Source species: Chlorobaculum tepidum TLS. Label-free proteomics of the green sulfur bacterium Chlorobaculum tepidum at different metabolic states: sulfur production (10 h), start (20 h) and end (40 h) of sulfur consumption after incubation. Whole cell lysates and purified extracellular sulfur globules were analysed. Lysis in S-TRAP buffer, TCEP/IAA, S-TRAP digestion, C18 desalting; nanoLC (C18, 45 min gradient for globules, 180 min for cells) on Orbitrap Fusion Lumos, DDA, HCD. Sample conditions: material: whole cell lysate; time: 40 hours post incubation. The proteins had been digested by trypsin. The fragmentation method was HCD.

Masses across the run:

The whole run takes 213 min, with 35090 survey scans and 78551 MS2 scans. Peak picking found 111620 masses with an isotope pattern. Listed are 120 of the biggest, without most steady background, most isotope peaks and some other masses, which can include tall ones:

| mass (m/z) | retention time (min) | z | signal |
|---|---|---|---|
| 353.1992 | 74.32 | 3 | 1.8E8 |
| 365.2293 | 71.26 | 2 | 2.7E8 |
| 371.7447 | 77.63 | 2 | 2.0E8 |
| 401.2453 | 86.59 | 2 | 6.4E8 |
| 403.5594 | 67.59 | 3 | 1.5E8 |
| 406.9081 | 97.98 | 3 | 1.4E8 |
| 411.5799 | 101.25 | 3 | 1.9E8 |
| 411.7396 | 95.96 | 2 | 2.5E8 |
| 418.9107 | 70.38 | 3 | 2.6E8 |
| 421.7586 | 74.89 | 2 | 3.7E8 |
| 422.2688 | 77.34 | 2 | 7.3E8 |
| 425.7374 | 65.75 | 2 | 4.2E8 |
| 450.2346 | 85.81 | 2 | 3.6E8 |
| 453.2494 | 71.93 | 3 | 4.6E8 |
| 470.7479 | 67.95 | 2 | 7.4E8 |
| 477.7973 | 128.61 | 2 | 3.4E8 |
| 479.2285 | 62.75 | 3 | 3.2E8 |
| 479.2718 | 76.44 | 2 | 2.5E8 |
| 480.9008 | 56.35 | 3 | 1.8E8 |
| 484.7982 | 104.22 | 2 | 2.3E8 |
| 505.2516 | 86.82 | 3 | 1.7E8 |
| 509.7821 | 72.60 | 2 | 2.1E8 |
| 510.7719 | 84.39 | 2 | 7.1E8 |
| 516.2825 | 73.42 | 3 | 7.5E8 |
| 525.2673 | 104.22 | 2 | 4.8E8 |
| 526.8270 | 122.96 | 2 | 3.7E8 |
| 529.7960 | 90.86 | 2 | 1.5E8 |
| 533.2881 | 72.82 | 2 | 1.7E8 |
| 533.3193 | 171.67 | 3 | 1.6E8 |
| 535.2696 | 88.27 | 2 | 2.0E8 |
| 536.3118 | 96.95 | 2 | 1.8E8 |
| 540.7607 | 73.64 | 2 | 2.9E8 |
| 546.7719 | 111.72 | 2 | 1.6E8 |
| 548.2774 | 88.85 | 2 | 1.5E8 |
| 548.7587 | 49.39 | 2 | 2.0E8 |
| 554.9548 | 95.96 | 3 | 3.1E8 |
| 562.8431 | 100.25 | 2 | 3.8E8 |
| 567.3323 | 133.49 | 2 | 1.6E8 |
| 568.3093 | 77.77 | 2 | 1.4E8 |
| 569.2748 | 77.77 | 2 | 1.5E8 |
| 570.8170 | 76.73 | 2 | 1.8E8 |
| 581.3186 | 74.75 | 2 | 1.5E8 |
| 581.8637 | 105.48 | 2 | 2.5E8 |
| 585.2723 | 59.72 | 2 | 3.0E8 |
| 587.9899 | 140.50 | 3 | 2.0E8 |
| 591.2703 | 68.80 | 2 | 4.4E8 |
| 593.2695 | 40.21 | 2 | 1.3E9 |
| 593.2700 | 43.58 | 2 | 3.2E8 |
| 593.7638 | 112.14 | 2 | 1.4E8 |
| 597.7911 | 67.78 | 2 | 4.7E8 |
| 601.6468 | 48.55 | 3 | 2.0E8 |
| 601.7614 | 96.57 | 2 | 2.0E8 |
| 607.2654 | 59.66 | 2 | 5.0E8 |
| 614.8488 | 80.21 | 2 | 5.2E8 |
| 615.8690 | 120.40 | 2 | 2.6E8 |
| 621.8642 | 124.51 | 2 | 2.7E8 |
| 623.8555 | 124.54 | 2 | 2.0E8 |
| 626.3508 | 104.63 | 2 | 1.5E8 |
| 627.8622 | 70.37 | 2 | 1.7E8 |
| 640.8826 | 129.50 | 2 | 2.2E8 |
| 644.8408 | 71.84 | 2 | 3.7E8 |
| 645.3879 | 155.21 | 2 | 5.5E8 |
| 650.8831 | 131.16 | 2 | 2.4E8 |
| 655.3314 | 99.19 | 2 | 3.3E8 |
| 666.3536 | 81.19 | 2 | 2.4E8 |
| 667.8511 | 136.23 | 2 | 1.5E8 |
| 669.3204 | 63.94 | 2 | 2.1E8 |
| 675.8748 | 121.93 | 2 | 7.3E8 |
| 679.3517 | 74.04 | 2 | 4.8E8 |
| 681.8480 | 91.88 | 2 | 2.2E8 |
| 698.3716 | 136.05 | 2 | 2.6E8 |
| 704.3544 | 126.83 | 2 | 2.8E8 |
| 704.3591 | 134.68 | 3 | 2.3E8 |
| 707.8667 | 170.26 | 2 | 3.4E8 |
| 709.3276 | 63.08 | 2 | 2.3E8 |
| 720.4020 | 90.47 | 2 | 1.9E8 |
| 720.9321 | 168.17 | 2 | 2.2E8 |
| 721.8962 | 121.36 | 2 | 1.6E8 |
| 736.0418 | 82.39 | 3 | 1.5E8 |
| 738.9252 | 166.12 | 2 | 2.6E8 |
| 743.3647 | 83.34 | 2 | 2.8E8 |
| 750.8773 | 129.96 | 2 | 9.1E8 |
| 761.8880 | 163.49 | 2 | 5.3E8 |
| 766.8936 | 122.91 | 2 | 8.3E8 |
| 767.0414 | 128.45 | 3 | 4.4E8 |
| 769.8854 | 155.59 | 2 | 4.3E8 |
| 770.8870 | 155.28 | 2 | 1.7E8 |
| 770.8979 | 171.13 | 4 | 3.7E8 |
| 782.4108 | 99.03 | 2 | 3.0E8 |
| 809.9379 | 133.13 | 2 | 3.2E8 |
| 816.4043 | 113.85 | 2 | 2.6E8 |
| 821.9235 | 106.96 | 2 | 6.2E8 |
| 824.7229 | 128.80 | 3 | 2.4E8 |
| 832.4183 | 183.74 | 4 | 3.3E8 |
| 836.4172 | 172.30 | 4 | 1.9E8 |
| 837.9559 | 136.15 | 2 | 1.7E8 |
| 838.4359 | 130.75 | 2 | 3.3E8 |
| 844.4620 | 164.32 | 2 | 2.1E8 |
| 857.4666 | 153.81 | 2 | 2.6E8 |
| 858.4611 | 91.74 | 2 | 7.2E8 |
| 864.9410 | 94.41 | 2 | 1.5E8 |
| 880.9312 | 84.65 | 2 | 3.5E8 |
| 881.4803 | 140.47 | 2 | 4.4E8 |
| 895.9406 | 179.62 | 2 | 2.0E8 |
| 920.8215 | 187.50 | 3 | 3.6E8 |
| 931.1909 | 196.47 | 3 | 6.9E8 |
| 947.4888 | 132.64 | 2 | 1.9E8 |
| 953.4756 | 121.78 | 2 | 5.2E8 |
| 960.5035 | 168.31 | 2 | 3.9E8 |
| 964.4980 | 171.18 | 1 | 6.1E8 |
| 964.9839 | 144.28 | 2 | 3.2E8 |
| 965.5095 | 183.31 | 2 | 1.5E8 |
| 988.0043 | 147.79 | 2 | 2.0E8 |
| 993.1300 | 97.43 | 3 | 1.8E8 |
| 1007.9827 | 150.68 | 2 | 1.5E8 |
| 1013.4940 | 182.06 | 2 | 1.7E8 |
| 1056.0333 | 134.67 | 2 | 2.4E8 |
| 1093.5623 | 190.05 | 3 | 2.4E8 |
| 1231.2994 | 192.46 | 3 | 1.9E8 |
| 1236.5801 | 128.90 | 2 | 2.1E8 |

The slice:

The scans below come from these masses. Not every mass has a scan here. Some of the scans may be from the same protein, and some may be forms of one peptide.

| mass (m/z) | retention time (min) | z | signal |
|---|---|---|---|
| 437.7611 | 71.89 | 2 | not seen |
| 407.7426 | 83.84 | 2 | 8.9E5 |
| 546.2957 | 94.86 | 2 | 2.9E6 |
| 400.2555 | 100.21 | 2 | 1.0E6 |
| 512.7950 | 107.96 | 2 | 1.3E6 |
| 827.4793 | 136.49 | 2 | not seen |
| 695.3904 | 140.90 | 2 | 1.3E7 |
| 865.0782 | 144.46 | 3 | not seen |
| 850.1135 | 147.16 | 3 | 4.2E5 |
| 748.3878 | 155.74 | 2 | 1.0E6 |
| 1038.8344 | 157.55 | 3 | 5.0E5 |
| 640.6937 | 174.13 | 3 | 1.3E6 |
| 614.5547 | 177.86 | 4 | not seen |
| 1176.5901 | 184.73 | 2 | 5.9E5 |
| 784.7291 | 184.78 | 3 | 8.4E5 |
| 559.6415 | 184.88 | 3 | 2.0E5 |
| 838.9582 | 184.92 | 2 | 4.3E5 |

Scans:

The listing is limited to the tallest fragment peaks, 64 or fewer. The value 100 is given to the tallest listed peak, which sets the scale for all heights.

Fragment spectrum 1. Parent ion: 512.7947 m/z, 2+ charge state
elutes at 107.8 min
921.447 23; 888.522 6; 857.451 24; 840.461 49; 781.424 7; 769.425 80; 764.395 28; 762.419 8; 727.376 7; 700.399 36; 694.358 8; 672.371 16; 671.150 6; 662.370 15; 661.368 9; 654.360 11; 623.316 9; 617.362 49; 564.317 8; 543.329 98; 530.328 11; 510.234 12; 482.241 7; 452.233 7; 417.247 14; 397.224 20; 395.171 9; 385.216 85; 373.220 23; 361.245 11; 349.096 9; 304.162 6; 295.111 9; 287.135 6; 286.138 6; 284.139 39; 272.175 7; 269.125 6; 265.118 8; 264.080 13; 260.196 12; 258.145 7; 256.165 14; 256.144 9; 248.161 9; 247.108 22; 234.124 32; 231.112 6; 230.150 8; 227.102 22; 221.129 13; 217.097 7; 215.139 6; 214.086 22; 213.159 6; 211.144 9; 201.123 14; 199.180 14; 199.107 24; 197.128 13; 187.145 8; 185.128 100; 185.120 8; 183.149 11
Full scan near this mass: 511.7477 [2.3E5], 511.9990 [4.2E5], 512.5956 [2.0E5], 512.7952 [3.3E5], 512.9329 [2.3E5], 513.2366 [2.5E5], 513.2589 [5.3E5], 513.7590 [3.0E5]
Call: ALAPEPWIK - almost certain
From: FtsQ protein, putative (CT0032, Q8KGD6)
Assignments: 185.128 b2, 256.165 b3, 260.196 y2, 385.216 y6^2, 397.224 internal-PWI, 510.234 internal-PEPW, 543.329 y4, 623.316 internal-PEPWI, 654.360 y5-18, 672.371 y5, 769.425 y6, 840.461 y7
Probable co-eluting peptide: NFM(+15.99)SLLER/2 at m/z 513.26, with 304.162 y2, 417.247 y3, 530.328 y4, 617.362 y5, 764.395 y6

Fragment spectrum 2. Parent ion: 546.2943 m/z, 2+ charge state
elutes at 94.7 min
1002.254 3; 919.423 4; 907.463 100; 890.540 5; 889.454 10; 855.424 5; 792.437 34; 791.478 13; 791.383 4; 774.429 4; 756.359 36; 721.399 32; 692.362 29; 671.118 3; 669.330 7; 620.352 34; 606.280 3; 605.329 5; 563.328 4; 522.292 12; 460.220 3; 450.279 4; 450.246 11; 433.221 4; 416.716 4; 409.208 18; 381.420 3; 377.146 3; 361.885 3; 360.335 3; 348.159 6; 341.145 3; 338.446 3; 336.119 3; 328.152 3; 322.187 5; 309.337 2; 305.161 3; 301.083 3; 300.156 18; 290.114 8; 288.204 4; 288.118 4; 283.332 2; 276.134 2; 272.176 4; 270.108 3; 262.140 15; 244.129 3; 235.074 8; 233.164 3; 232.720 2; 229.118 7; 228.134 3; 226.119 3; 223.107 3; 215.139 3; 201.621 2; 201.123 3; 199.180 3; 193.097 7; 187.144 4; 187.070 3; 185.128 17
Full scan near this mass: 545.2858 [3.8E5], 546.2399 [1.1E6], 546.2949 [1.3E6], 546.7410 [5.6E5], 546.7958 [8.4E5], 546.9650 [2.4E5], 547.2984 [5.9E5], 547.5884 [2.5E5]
Call: AIDATGIQFR - almost certain
From: tRNA uridine 5-carboxymethylaminomethyl modification enzyme MnmG (mnmG, Q8KA85)
Assignments: 185.128 b2, 187.070 internal-DA, 201.123 internal-ID-28, 229.118 internal-ID, 270.108 internal-DAT-18, 276.134 internal-QF, 288.118 internal-DAT, 300.156 b3, 305.161 y2-17, 322.187 y2, 433.221 y3-17, 450.246 y3, 563.328 y4, 620.352 y5, 721.399 y6, 774.429 y7-18, 792.437 y7, 889.454 y8-18, 907.463 y8
Probable co-eluting peptide: DGYSM(+15.99)IFDK/2 at m/z 546.24, with 262.140 y2, 336.119 b3, 409.208 y3, 522.292 y4, 669.330 y5, 756.359 y6, 919.423 y7

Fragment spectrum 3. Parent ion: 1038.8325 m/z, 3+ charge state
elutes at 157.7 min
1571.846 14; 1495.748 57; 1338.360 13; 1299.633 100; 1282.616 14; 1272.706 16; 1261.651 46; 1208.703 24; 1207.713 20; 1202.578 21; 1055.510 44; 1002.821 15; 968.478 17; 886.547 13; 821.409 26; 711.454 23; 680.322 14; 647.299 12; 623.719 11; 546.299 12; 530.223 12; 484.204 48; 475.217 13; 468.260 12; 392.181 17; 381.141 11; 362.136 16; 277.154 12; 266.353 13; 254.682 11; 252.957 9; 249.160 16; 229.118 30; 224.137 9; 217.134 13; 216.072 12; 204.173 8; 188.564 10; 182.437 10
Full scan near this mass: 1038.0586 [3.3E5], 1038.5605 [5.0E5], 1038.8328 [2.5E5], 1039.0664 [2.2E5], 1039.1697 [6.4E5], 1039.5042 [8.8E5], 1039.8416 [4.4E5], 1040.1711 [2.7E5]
Call: SVDYTIVTEQPGDVDPVPFSFSSTSVANR - highly likely
From: tRNA uridine 5-carboxymethylaminomethyl modification enzyme MnmG (mnmG, Q8KA85)
Assignments: 484.204 internal-PGDVD, 546.299 y5, 821.409 y8, 968.478 y9, 1055.510 y10, 1202.578 y11, 1282.616 y12-17, 1299.633 y12, 1495.748 y14

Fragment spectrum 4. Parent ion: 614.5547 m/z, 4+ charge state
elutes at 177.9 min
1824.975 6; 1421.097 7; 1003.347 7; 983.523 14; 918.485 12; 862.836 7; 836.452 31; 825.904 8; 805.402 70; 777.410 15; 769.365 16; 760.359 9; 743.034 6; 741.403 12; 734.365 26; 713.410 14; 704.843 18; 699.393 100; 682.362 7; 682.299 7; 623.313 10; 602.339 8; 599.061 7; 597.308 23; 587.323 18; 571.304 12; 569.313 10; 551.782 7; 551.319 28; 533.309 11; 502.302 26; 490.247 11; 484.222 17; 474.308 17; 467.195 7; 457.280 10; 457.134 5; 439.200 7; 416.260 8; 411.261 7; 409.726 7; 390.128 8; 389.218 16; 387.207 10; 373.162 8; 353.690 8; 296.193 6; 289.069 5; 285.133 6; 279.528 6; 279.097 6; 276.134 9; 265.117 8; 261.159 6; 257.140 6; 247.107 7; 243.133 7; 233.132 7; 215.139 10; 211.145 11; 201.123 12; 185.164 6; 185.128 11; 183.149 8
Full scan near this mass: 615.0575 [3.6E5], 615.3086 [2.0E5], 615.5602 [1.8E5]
Call: M(+15.99)IRPGYAIEYDFFHPWQIR - almost certain
From: tRNA uridine 5-carboxymethylaminomethyl modification enzyme MnmG (mnmG, Q8KA85)
Assignments: 185.128 internal-AI, 215.139 internal-IE-28, 233.132 a2, 243.133 internal-IE, 257.140 internal-FH-28, 279.097 internal-YD, 285.133 internal-FH, 416.260 y3, 571.304 b5, 602.339 y4, 623.313 y9^2, 682.362 y5-17, 699.393 y5, 704.843 y10^2, 734.365 b6, 741.403 b7-64, 760.359 y11-18^2, 769.365 y11^2, 777.410 a7, 805.402 b7, 825.904 y12^2, 836.452 y6, 918.485 b8, 983.523 y7

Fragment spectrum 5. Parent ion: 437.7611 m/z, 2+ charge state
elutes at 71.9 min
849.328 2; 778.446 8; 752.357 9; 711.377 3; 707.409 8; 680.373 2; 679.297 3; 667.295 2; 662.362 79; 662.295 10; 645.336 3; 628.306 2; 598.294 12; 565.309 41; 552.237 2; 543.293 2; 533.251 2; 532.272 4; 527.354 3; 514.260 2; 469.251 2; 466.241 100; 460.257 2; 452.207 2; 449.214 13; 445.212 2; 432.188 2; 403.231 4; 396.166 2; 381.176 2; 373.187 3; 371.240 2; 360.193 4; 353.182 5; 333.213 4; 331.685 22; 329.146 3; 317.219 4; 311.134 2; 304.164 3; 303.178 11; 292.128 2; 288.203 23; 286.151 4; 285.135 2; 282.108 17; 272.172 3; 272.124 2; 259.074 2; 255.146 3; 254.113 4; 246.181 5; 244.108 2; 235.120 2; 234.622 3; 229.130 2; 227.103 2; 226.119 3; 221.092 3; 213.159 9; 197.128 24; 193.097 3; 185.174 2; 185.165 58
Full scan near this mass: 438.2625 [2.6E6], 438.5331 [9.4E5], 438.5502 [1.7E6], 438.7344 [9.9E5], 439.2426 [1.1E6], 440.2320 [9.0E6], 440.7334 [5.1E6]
Call: LVPVYGAR - almost certain
From: FtsQ protein, putative (CT0032, Q8KGD6)
Assignments: 185.165 a2, 193.097 internal-YG-28, 197.128 internal-VP, 213.159 b2, 221.092 internal-YG, 229.130 y2-17, 286.151 y3-17, 292.128 internal-YGA, 303.178 y3, 331.685 y6^2, 360.193 internal-PVY, 449.214 y4-17, 466.241 y4, 565.309 y5, 645.336 y6-17, 662.362 y6

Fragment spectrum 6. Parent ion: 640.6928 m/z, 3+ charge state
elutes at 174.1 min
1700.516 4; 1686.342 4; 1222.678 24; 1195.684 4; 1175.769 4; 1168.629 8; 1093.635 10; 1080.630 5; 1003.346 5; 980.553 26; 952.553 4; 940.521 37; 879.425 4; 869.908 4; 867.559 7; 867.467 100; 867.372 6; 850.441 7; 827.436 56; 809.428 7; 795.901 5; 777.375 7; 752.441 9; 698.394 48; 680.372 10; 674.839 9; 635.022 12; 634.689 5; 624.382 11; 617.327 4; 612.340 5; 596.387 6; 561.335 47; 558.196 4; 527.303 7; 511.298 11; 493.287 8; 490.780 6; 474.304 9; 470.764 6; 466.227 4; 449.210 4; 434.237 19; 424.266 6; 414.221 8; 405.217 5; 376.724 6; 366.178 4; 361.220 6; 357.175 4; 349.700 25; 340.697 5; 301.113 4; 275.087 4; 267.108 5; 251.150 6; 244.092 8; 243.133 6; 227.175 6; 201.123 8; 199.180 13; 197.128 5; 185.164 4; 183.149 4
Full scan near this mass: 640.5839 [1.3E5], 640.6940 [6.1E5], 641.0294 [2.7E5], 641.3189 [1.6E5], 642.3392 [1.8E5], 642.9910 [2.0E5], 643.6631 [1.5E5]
Call: RPGISLQDILEHSLSVR - almost certain
From: tRNA uridine 5-carboxymethylaminomethyl modification enzyme MnmG (mnmG, Q8KA85)
Assignments: 199.180 internal-IL-28, 201.123 internal-IS, 227.175 internal-IL, 243.133 internal-LE, 244.092 internal-QD, 267.108 internal-EH, 340.697 y6-18^2, 349.700 y6^2, 357.175 internal-LQD, 361.220 y3, 376.724 b7^2, 405.217 y7-18^2, 414.221 y7^2, 424.266 b4, 434.237 b8^2, 470.764 y8^2, 474.304 y4, 490.780 b9^2, 493.287 b5-18, 511.298 b5, 527.303 y9^2, 561.335 y5, 596.387 a6, 624.382 b6, 634.689 p-18^3, 635.022 p-17^3, 680.372 b12^2, 698.394 y6, 752.441 b7, 809.428 y7-18, 827.436 y7, 850.441 b8-17, 867.467 b8, 940.521 y8, 952.553 a9, 980.553 b9, 1093.635 b10, 1168.629 y10, 1222.678 b11

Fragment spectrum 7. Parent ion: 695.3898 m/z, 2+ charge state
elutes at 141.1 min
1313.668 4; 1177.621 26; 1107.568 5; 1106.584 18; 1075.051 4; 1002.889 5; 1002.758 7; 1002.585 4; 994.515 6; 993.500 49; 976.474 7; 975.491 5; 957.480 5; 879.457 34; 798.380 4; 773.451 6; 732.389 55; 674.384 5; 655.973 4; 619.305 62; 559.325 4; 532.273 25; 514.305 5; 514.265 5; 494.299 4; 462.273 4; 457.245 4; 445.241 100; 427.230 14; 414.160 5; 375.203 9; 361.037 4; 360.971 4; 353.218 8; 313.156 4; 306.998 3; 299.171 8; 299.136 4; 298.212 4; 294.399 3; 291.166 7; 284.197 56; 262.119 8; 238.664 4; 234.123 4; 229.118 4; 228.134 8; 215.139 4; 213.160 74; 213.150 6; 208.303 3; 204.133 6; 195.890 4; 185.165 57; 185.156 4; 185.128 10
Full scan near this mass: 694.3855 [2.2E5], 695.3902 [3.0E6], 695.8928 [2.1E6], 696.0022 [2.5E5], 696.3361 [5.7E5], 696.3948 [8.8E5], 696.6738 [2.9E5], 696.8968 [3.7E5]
Call: VLALNFLSSPGSGK - almost certain
From: Hydrogenase accessory protein HypB (hypB, Q8KBI9)
Assignments: 185.128 internal-LA, 185.165 a2, 204.133 y2, 213.160 b2, 228.134 internal-LN, 234.123 internal-NF-28, 262.119 internal-NF, 284.197 b3, 291.166 y3, 298.212 internal-LAL, 299.136 internal-PGSG, 299.171 internal-ALN, 375.203 internal-LNF, 427.230 y5-18, 445.241 y5, 494.299 b5-17, 514.265 y6-18, 532.273 y6, 619.305 y7, 732.389 y8, 879.457 y9, 975.491 y10-18, 976.474 y10-17, 993.500 y10, 1106.584 y11, 1177.621 y12

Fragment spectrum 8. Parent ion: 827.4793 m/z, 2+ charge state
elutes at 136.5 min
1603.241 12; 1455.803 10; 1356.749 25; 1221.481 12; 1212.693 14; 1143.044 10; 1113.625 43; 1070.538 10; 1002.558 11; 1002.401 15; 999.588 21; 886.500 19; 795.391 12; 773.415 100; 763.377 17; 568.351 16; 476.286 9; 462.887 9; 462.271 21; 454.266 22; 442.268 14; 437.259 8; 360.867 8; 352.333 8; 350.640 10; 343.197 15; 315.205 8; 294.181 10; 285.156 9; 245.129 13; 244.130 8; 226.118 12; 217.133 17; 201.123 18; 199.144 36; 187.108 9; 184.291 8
Call: VVVSGVNLIPTASIER - highly likely
From: FtsQ protein, putative (CT0032, Q8KGD6)
Assignments: 187.108 internal-VS, 199.144 b2, 201.123 internal-SI, 226.118 internal-VSG-18, 244.130 internal-VSG, 343.197 internal-VVSG, 442.268 b5, 773.415 y7, 886.500 y8, 999.588 y9, 1113.625 y10, 1212.693 y11, 1356.749 y13

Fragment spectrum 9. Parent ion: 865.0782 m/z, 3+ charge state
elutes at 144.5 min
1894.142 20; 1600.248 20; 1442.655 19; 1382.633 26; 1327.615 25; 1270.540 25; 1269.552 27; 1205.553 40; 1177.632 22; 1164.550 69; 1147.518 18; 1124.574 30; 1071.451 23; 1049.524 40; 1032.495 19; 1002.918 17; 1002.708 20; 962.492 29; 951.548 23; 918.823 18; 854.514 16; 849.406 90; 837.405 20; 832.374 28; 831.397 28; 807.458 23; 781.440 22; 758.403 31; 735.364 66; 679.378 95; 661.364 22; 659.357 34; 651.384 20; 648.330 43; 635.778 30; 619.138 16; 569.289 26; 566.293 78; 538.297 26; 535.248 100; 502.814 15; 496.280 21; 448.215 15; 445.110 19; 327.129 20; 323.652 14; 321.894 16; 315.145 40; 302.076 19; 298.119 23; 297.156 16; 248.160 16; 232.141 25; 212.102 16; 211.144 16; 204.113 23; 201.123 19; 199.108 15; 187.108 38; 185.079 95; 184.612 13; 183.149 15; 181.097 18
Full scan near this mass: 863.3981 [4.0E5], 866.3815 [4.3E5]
Call: LDSLHIPDNFNYDSLNSLSSEGR - almost certain
From: tRNA uridine 5-carboxymethylaminomethyl modification enzyme MnmG (mnmG, Q8KA85)
Assignments: 181.097 y3^2, 183.149 internal-IP-28, 201.123 a2, 211.144 internal-IP, 232.141 y2, 327.129 internal-PDN, 448.215 y4, 535.248 y5, 538.297 a5, 566.293 b5, 648.330 y6, 651.384 a6, 661.364 b6-18, 679.378 b6, 735.364 y7, 831.397 y8-18, 832.374 y8-17, 849.406 y8, 962.492 y9, 1032.495 y10-17, 1049.524 y10, 1147.518 y11-17, 1164.550 y11, 1327.615 y12

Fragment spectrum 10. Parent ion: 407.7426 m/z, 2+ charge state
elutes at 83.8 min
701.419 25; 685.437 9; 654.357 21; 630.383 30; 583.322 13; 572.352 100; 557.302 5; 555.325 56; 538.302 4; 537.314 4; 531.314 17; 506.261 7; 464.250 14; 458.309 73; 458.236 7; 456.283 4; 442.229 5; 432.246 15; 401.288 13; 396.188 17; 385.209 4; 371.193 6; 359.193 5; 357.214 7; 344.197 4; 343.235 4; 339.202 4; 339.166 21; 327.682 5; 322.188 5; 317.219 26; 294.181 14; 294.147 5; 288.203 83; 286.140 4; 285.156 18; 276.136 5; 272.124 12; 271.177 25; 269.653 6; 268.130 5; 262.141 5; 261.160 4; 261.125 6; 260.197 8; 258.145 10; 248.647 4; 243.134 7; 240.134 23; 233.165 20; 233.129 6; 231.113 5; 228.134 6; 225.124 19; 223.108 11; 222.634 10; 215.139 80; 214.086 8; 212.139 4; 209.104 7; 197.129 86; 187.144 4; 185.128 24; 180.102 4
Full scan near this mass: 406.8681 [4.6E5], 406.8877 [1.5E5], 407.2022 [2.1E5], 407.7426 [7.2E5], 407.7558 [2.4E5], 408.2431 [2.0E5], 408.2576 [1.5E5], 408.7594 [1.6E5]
Call: ELNGILR - almost certain
From: FtsQ protein, putative (CT0032, Q8KGD6)
Assignments: 215.139 a2, 225.124 b2-18, 228.134 internal-LN, 243.134 b2, 271.177 y2-17, 285.156 internal-LNG, 288.203 y2, 339.166 b3-18, 396.188 b4-18, 401.288 y3, 458.309 y4, 555.325 y5-17, 572.352 y5, 685.437 y6
Probable co-eluting peptide: LAVVDGIK/2 at m/z 407.76, with 185.128 b2, 260.197 y2, 317.219 y3, 432.246 y4, 531.314 y5, 630.383 y6, 701.419 y7

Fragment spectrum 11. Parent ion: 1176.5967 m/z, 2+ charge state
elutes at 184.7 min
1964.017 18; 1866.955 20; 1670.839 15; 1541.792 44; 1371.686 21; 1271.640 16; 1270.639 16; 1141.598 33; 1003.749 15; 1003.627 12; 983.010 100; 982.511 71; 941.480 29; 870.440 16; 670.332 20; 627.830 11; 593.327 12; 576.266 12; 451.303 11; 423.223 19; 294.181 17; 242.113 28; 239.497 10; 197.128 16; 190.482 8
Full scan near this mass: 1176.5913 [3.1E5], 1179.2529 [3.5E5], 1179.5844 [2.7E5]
Call: STAEPPVEGLTESLASLGFSFGR - highly likely
From: tRNA uridine 5-carboxymethylaminomethyl modification enzyme MnmG (mnmG, Q8KA85)
Assignments: 197.128 internal-PV, 242.113 b3-18, 294.181 internal-PPV, 423.223 internal-EPPV, 593.327 internal-PPVEGL, 670.332 y6, 870.440 y8, 941.480 y9, 982.511 y19^2, 983.010 y19^2 13C, 1141.598 y11, 1270.639 y12, 1271.640 y12 13C, 1371.686 y13, 1541.792 y15, 1670.839 y16, 1866.955 y18, 1964.017 y19

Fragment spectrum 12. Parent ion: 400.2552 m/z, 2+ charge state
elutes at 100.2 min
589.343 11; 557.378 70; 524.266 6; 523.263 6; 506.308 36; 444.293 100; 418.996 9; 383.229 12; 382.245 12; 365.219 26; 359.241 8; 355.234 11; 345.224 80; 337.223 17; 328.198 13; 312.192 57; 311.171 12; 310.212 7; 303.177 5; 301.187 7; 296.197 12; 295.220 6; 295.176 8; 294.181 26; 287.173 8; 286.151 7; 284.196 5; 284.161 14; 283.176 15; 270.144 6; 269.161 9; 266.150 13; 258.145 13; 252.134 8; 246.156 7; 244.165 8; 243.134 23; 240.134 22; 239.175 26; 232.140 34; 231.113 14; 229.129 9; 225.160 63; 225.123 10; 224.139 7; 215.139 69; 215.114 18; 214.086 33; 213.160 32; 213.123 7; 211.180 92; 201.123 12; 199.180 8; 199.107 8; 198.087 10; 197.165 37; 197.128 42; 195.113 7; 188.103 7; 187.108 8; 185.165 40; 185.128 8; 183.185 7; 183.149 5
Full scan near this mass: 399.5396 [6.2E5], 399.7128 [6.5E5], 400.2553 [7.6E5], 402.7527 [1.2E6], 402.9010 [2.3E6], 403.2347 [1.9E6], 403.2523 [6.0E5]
Call: ELIVLGR - highly likely
From: tRNA uridine 5-carboxymethylaminomethyl modification enzyme MnmG (mnmG, Q8KA85)
Assignments: 215.114 y2-17, 215.139 a2, 225.123 b2-18, 232.140 y2, 243.134 b2, 328.198 y3-17, 345.224 y3, 444.293 y4, 557.378 y5

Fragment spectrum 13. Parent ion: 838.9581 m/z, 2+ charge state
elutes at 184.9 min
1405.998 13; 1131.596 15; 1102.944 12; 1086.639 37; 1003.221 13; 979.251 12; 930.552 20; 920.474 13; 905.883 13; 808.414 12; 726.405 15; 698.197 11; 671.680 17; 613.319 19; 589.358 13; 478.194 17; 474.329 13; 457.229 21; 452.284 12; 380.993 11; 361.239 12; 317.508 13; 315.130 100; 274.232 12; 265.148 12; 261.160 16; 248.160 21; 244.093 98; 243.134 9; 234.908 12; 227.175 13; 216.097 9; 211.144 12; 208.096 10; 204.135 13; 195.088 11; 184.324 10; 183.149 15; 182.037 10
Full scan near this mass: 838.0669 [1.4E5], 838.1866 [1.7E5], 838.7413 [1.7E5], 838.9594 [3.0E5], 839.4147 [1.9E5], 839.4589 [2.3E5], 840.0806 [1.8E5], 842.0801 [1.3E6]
Call: DQAYIGVLIDDLITK - almost certain
From: tRNA uridine 5-carboxymethylaminomethyl modification enzyme MnmG (mnmG, Q8KA85)
Assignments: 216.097 a2, 227.175 internal-LI, 244.093 b2, 248.160 y2, 315.130 b3, 457.229 internal-LIDD, 474.329 y4, 478.194 b4, 589.358 y5, 930.552 y8, 1086.639 y10

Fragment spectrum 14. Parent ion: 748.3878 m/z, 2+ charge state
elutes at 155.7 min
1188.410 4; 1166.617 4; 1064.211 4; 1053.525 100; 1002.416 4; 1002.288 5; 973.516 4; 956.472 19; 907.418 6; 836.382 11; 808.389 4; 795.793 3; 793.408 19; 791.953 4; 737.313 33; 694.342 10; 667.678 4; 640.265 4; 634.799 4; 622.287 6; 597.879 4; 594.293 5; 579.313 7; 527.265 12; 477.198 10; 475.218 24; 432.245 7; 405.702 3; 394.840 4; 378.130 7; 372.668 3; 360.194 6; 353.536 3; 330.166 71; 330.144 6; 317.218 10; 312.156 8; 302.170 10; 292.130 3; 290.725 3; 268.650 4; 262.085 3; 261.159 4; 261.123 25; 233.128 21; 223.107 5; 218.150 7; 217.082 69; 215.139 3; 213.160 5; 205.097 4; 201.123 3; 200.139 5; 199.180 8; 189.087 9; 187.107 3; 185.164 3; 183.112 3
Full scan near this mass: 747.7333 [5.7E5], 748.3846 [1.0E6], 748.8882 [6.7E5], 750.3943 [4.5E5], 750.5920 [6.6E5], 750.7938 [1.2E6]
Call: TDLLPYVDFDVAK - almost certain
From: Hydrogenase accessory protein HypB (hypB, Q8KBI9)
Assignments: 189.087 a2, 200.139 y2-18, 201.123 y2-17, 217.082 b2, 218.150 y2, 233.128 internal-PY-28, 261.123 internal-PY, 302.170 a3, 312.156 b3-18, 317.218 y3, 330.166 b3, 360.194 internal-PYV, 378.130 internal-DFD, 432.245 y4, 475.218 internal-PYVD, 477.198 internal-VDFD, 527.265 y9^2, 579.313 y5, 622.287 internal-PYVDF, 694.342 y6, 737.313 internal-PYVDFD, 793.408 y7, 956.472 y8, 1053.525 y9, 1166.617 y10

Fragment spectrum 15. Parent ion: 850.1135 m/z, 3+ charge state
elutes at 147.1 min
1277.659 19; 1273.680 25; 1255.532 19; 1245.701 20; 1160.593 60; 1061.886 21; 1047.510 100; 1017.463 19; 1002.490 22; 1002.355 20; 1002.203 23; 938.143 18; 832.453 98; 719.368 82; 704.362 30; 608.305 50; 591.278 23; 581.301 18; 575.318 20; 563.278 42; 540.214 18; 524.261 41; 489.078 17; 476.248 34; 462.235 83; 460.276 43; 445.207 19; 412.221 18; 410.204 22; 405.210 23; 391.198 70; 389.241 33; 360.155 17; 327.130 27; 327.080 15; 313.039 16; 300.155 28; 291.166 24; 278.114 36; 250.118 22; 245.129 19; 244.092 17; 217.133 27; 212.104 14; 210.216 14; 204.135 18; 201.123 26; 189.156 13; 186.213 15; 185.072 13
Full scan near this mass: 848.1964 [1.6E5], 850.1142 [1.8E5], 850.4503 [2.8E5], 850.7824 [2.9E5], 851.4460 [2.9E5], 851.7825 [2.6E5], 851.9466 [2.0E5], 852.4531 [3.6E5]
Call: IVEHEPNIDLLQDTVIGVSANSGK - almost certain
From: tRNA uridine 5-carboxymethylaminomethyl modification enzyme MnmG (mnmG, Q8KA85)
Assignments: 201.123 internal-TV, 204.135 y2, 212.104 internal-PN, 244.092 internal-QD, 291.166 y3, 405.210 y4, 410.204 b7^2, 476.248 y5, 524.261 b9^2, 563.278 y6, 608.305 b5, 719.368 y8, 832.453 y9, 1047.510 b9, 1160.593 b10, 1273.680 b11

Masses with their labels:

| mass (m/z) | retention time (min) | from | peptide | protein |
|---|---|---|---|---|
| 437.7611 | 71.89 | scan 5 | LVPVYGAR | FtsQ protein, putative (Q8KGD6) |
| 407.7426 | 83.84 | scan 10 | ELNGILR | FtsQ protein, putative (Q8KGD6) |
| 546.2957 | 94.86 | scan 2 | AIDATGIQFR | mnmG |
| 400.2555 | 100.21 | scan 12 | ELIVLGR | mnmG |
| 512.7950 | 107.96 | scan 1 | ALAPEPWIK | FtsQ protein, putative (Q8KGD6) |
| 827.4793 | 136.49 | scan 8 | VVVSGVNLIPTASIER | FtsQ protein, putative (Q8KGD6) |
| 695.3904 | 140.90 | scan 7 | VLALNFLSSPGSGK | hypB |
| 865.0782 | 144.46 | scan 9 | LDSLHIPDNFNYDSLNSLSSEGR | mnmG |
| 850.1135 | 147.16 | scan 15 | IVEHEPNIDLLQDTVIGVSANSGK | mnmG |
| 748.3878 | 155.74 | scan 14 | TDLLPYVDFDVAK | hypB |
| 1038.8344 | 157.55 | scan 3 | SVDYTIVTEQPGDVDPVPFSFSSTSVANR | mnmG |
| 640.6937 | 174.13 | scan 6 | RPGISLQDILEHSLSVR | mnmG |
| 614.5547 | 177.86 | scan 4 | M(+15.99)IRPGYAIEYDFFHPWQIR | mnmG |
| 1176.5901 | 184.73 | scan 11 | STAEPPVEGLTESLASLGFSFGR | mnmG |
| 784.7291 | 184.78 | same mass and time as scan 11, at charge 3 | STAEPPVEGLTESLASLGFSFGR | mnmG |
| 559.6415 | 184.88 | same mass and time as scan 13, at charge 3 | DQAYIGVLIDDLITK | mnmG |
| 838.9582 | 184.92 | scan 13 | DQAYIGVLIDDLITK | mnmG |

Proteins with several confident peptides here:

- Scans 1, 5, 8 and 10: 4 peptides of FtsQ protein, putative (CT0032, Q8KGD6). These scans cover residues 75-90, 111-119, 126-132 and 171-178 of its 312 residues.
- Scans 2, 3, 4, 6, 9, 11, 12, 13 and 15: 9 peptides of tRNA uridine 5-carboxymethylaminomethyl modification enzyme MnmG (mnmG, Q8KA85). These scans cover residues 68-77, 106-129, 170-192, 205-233, 332-350, 395-416, 510-526 and 565-587 of its 621 residues.
- Scans 7 and 14: 2 peptides of Hydrogenase accessory protein HypB (hypB, Q8KBI9). These scans cover residues 92-105 and 228-240 of its 279 residues.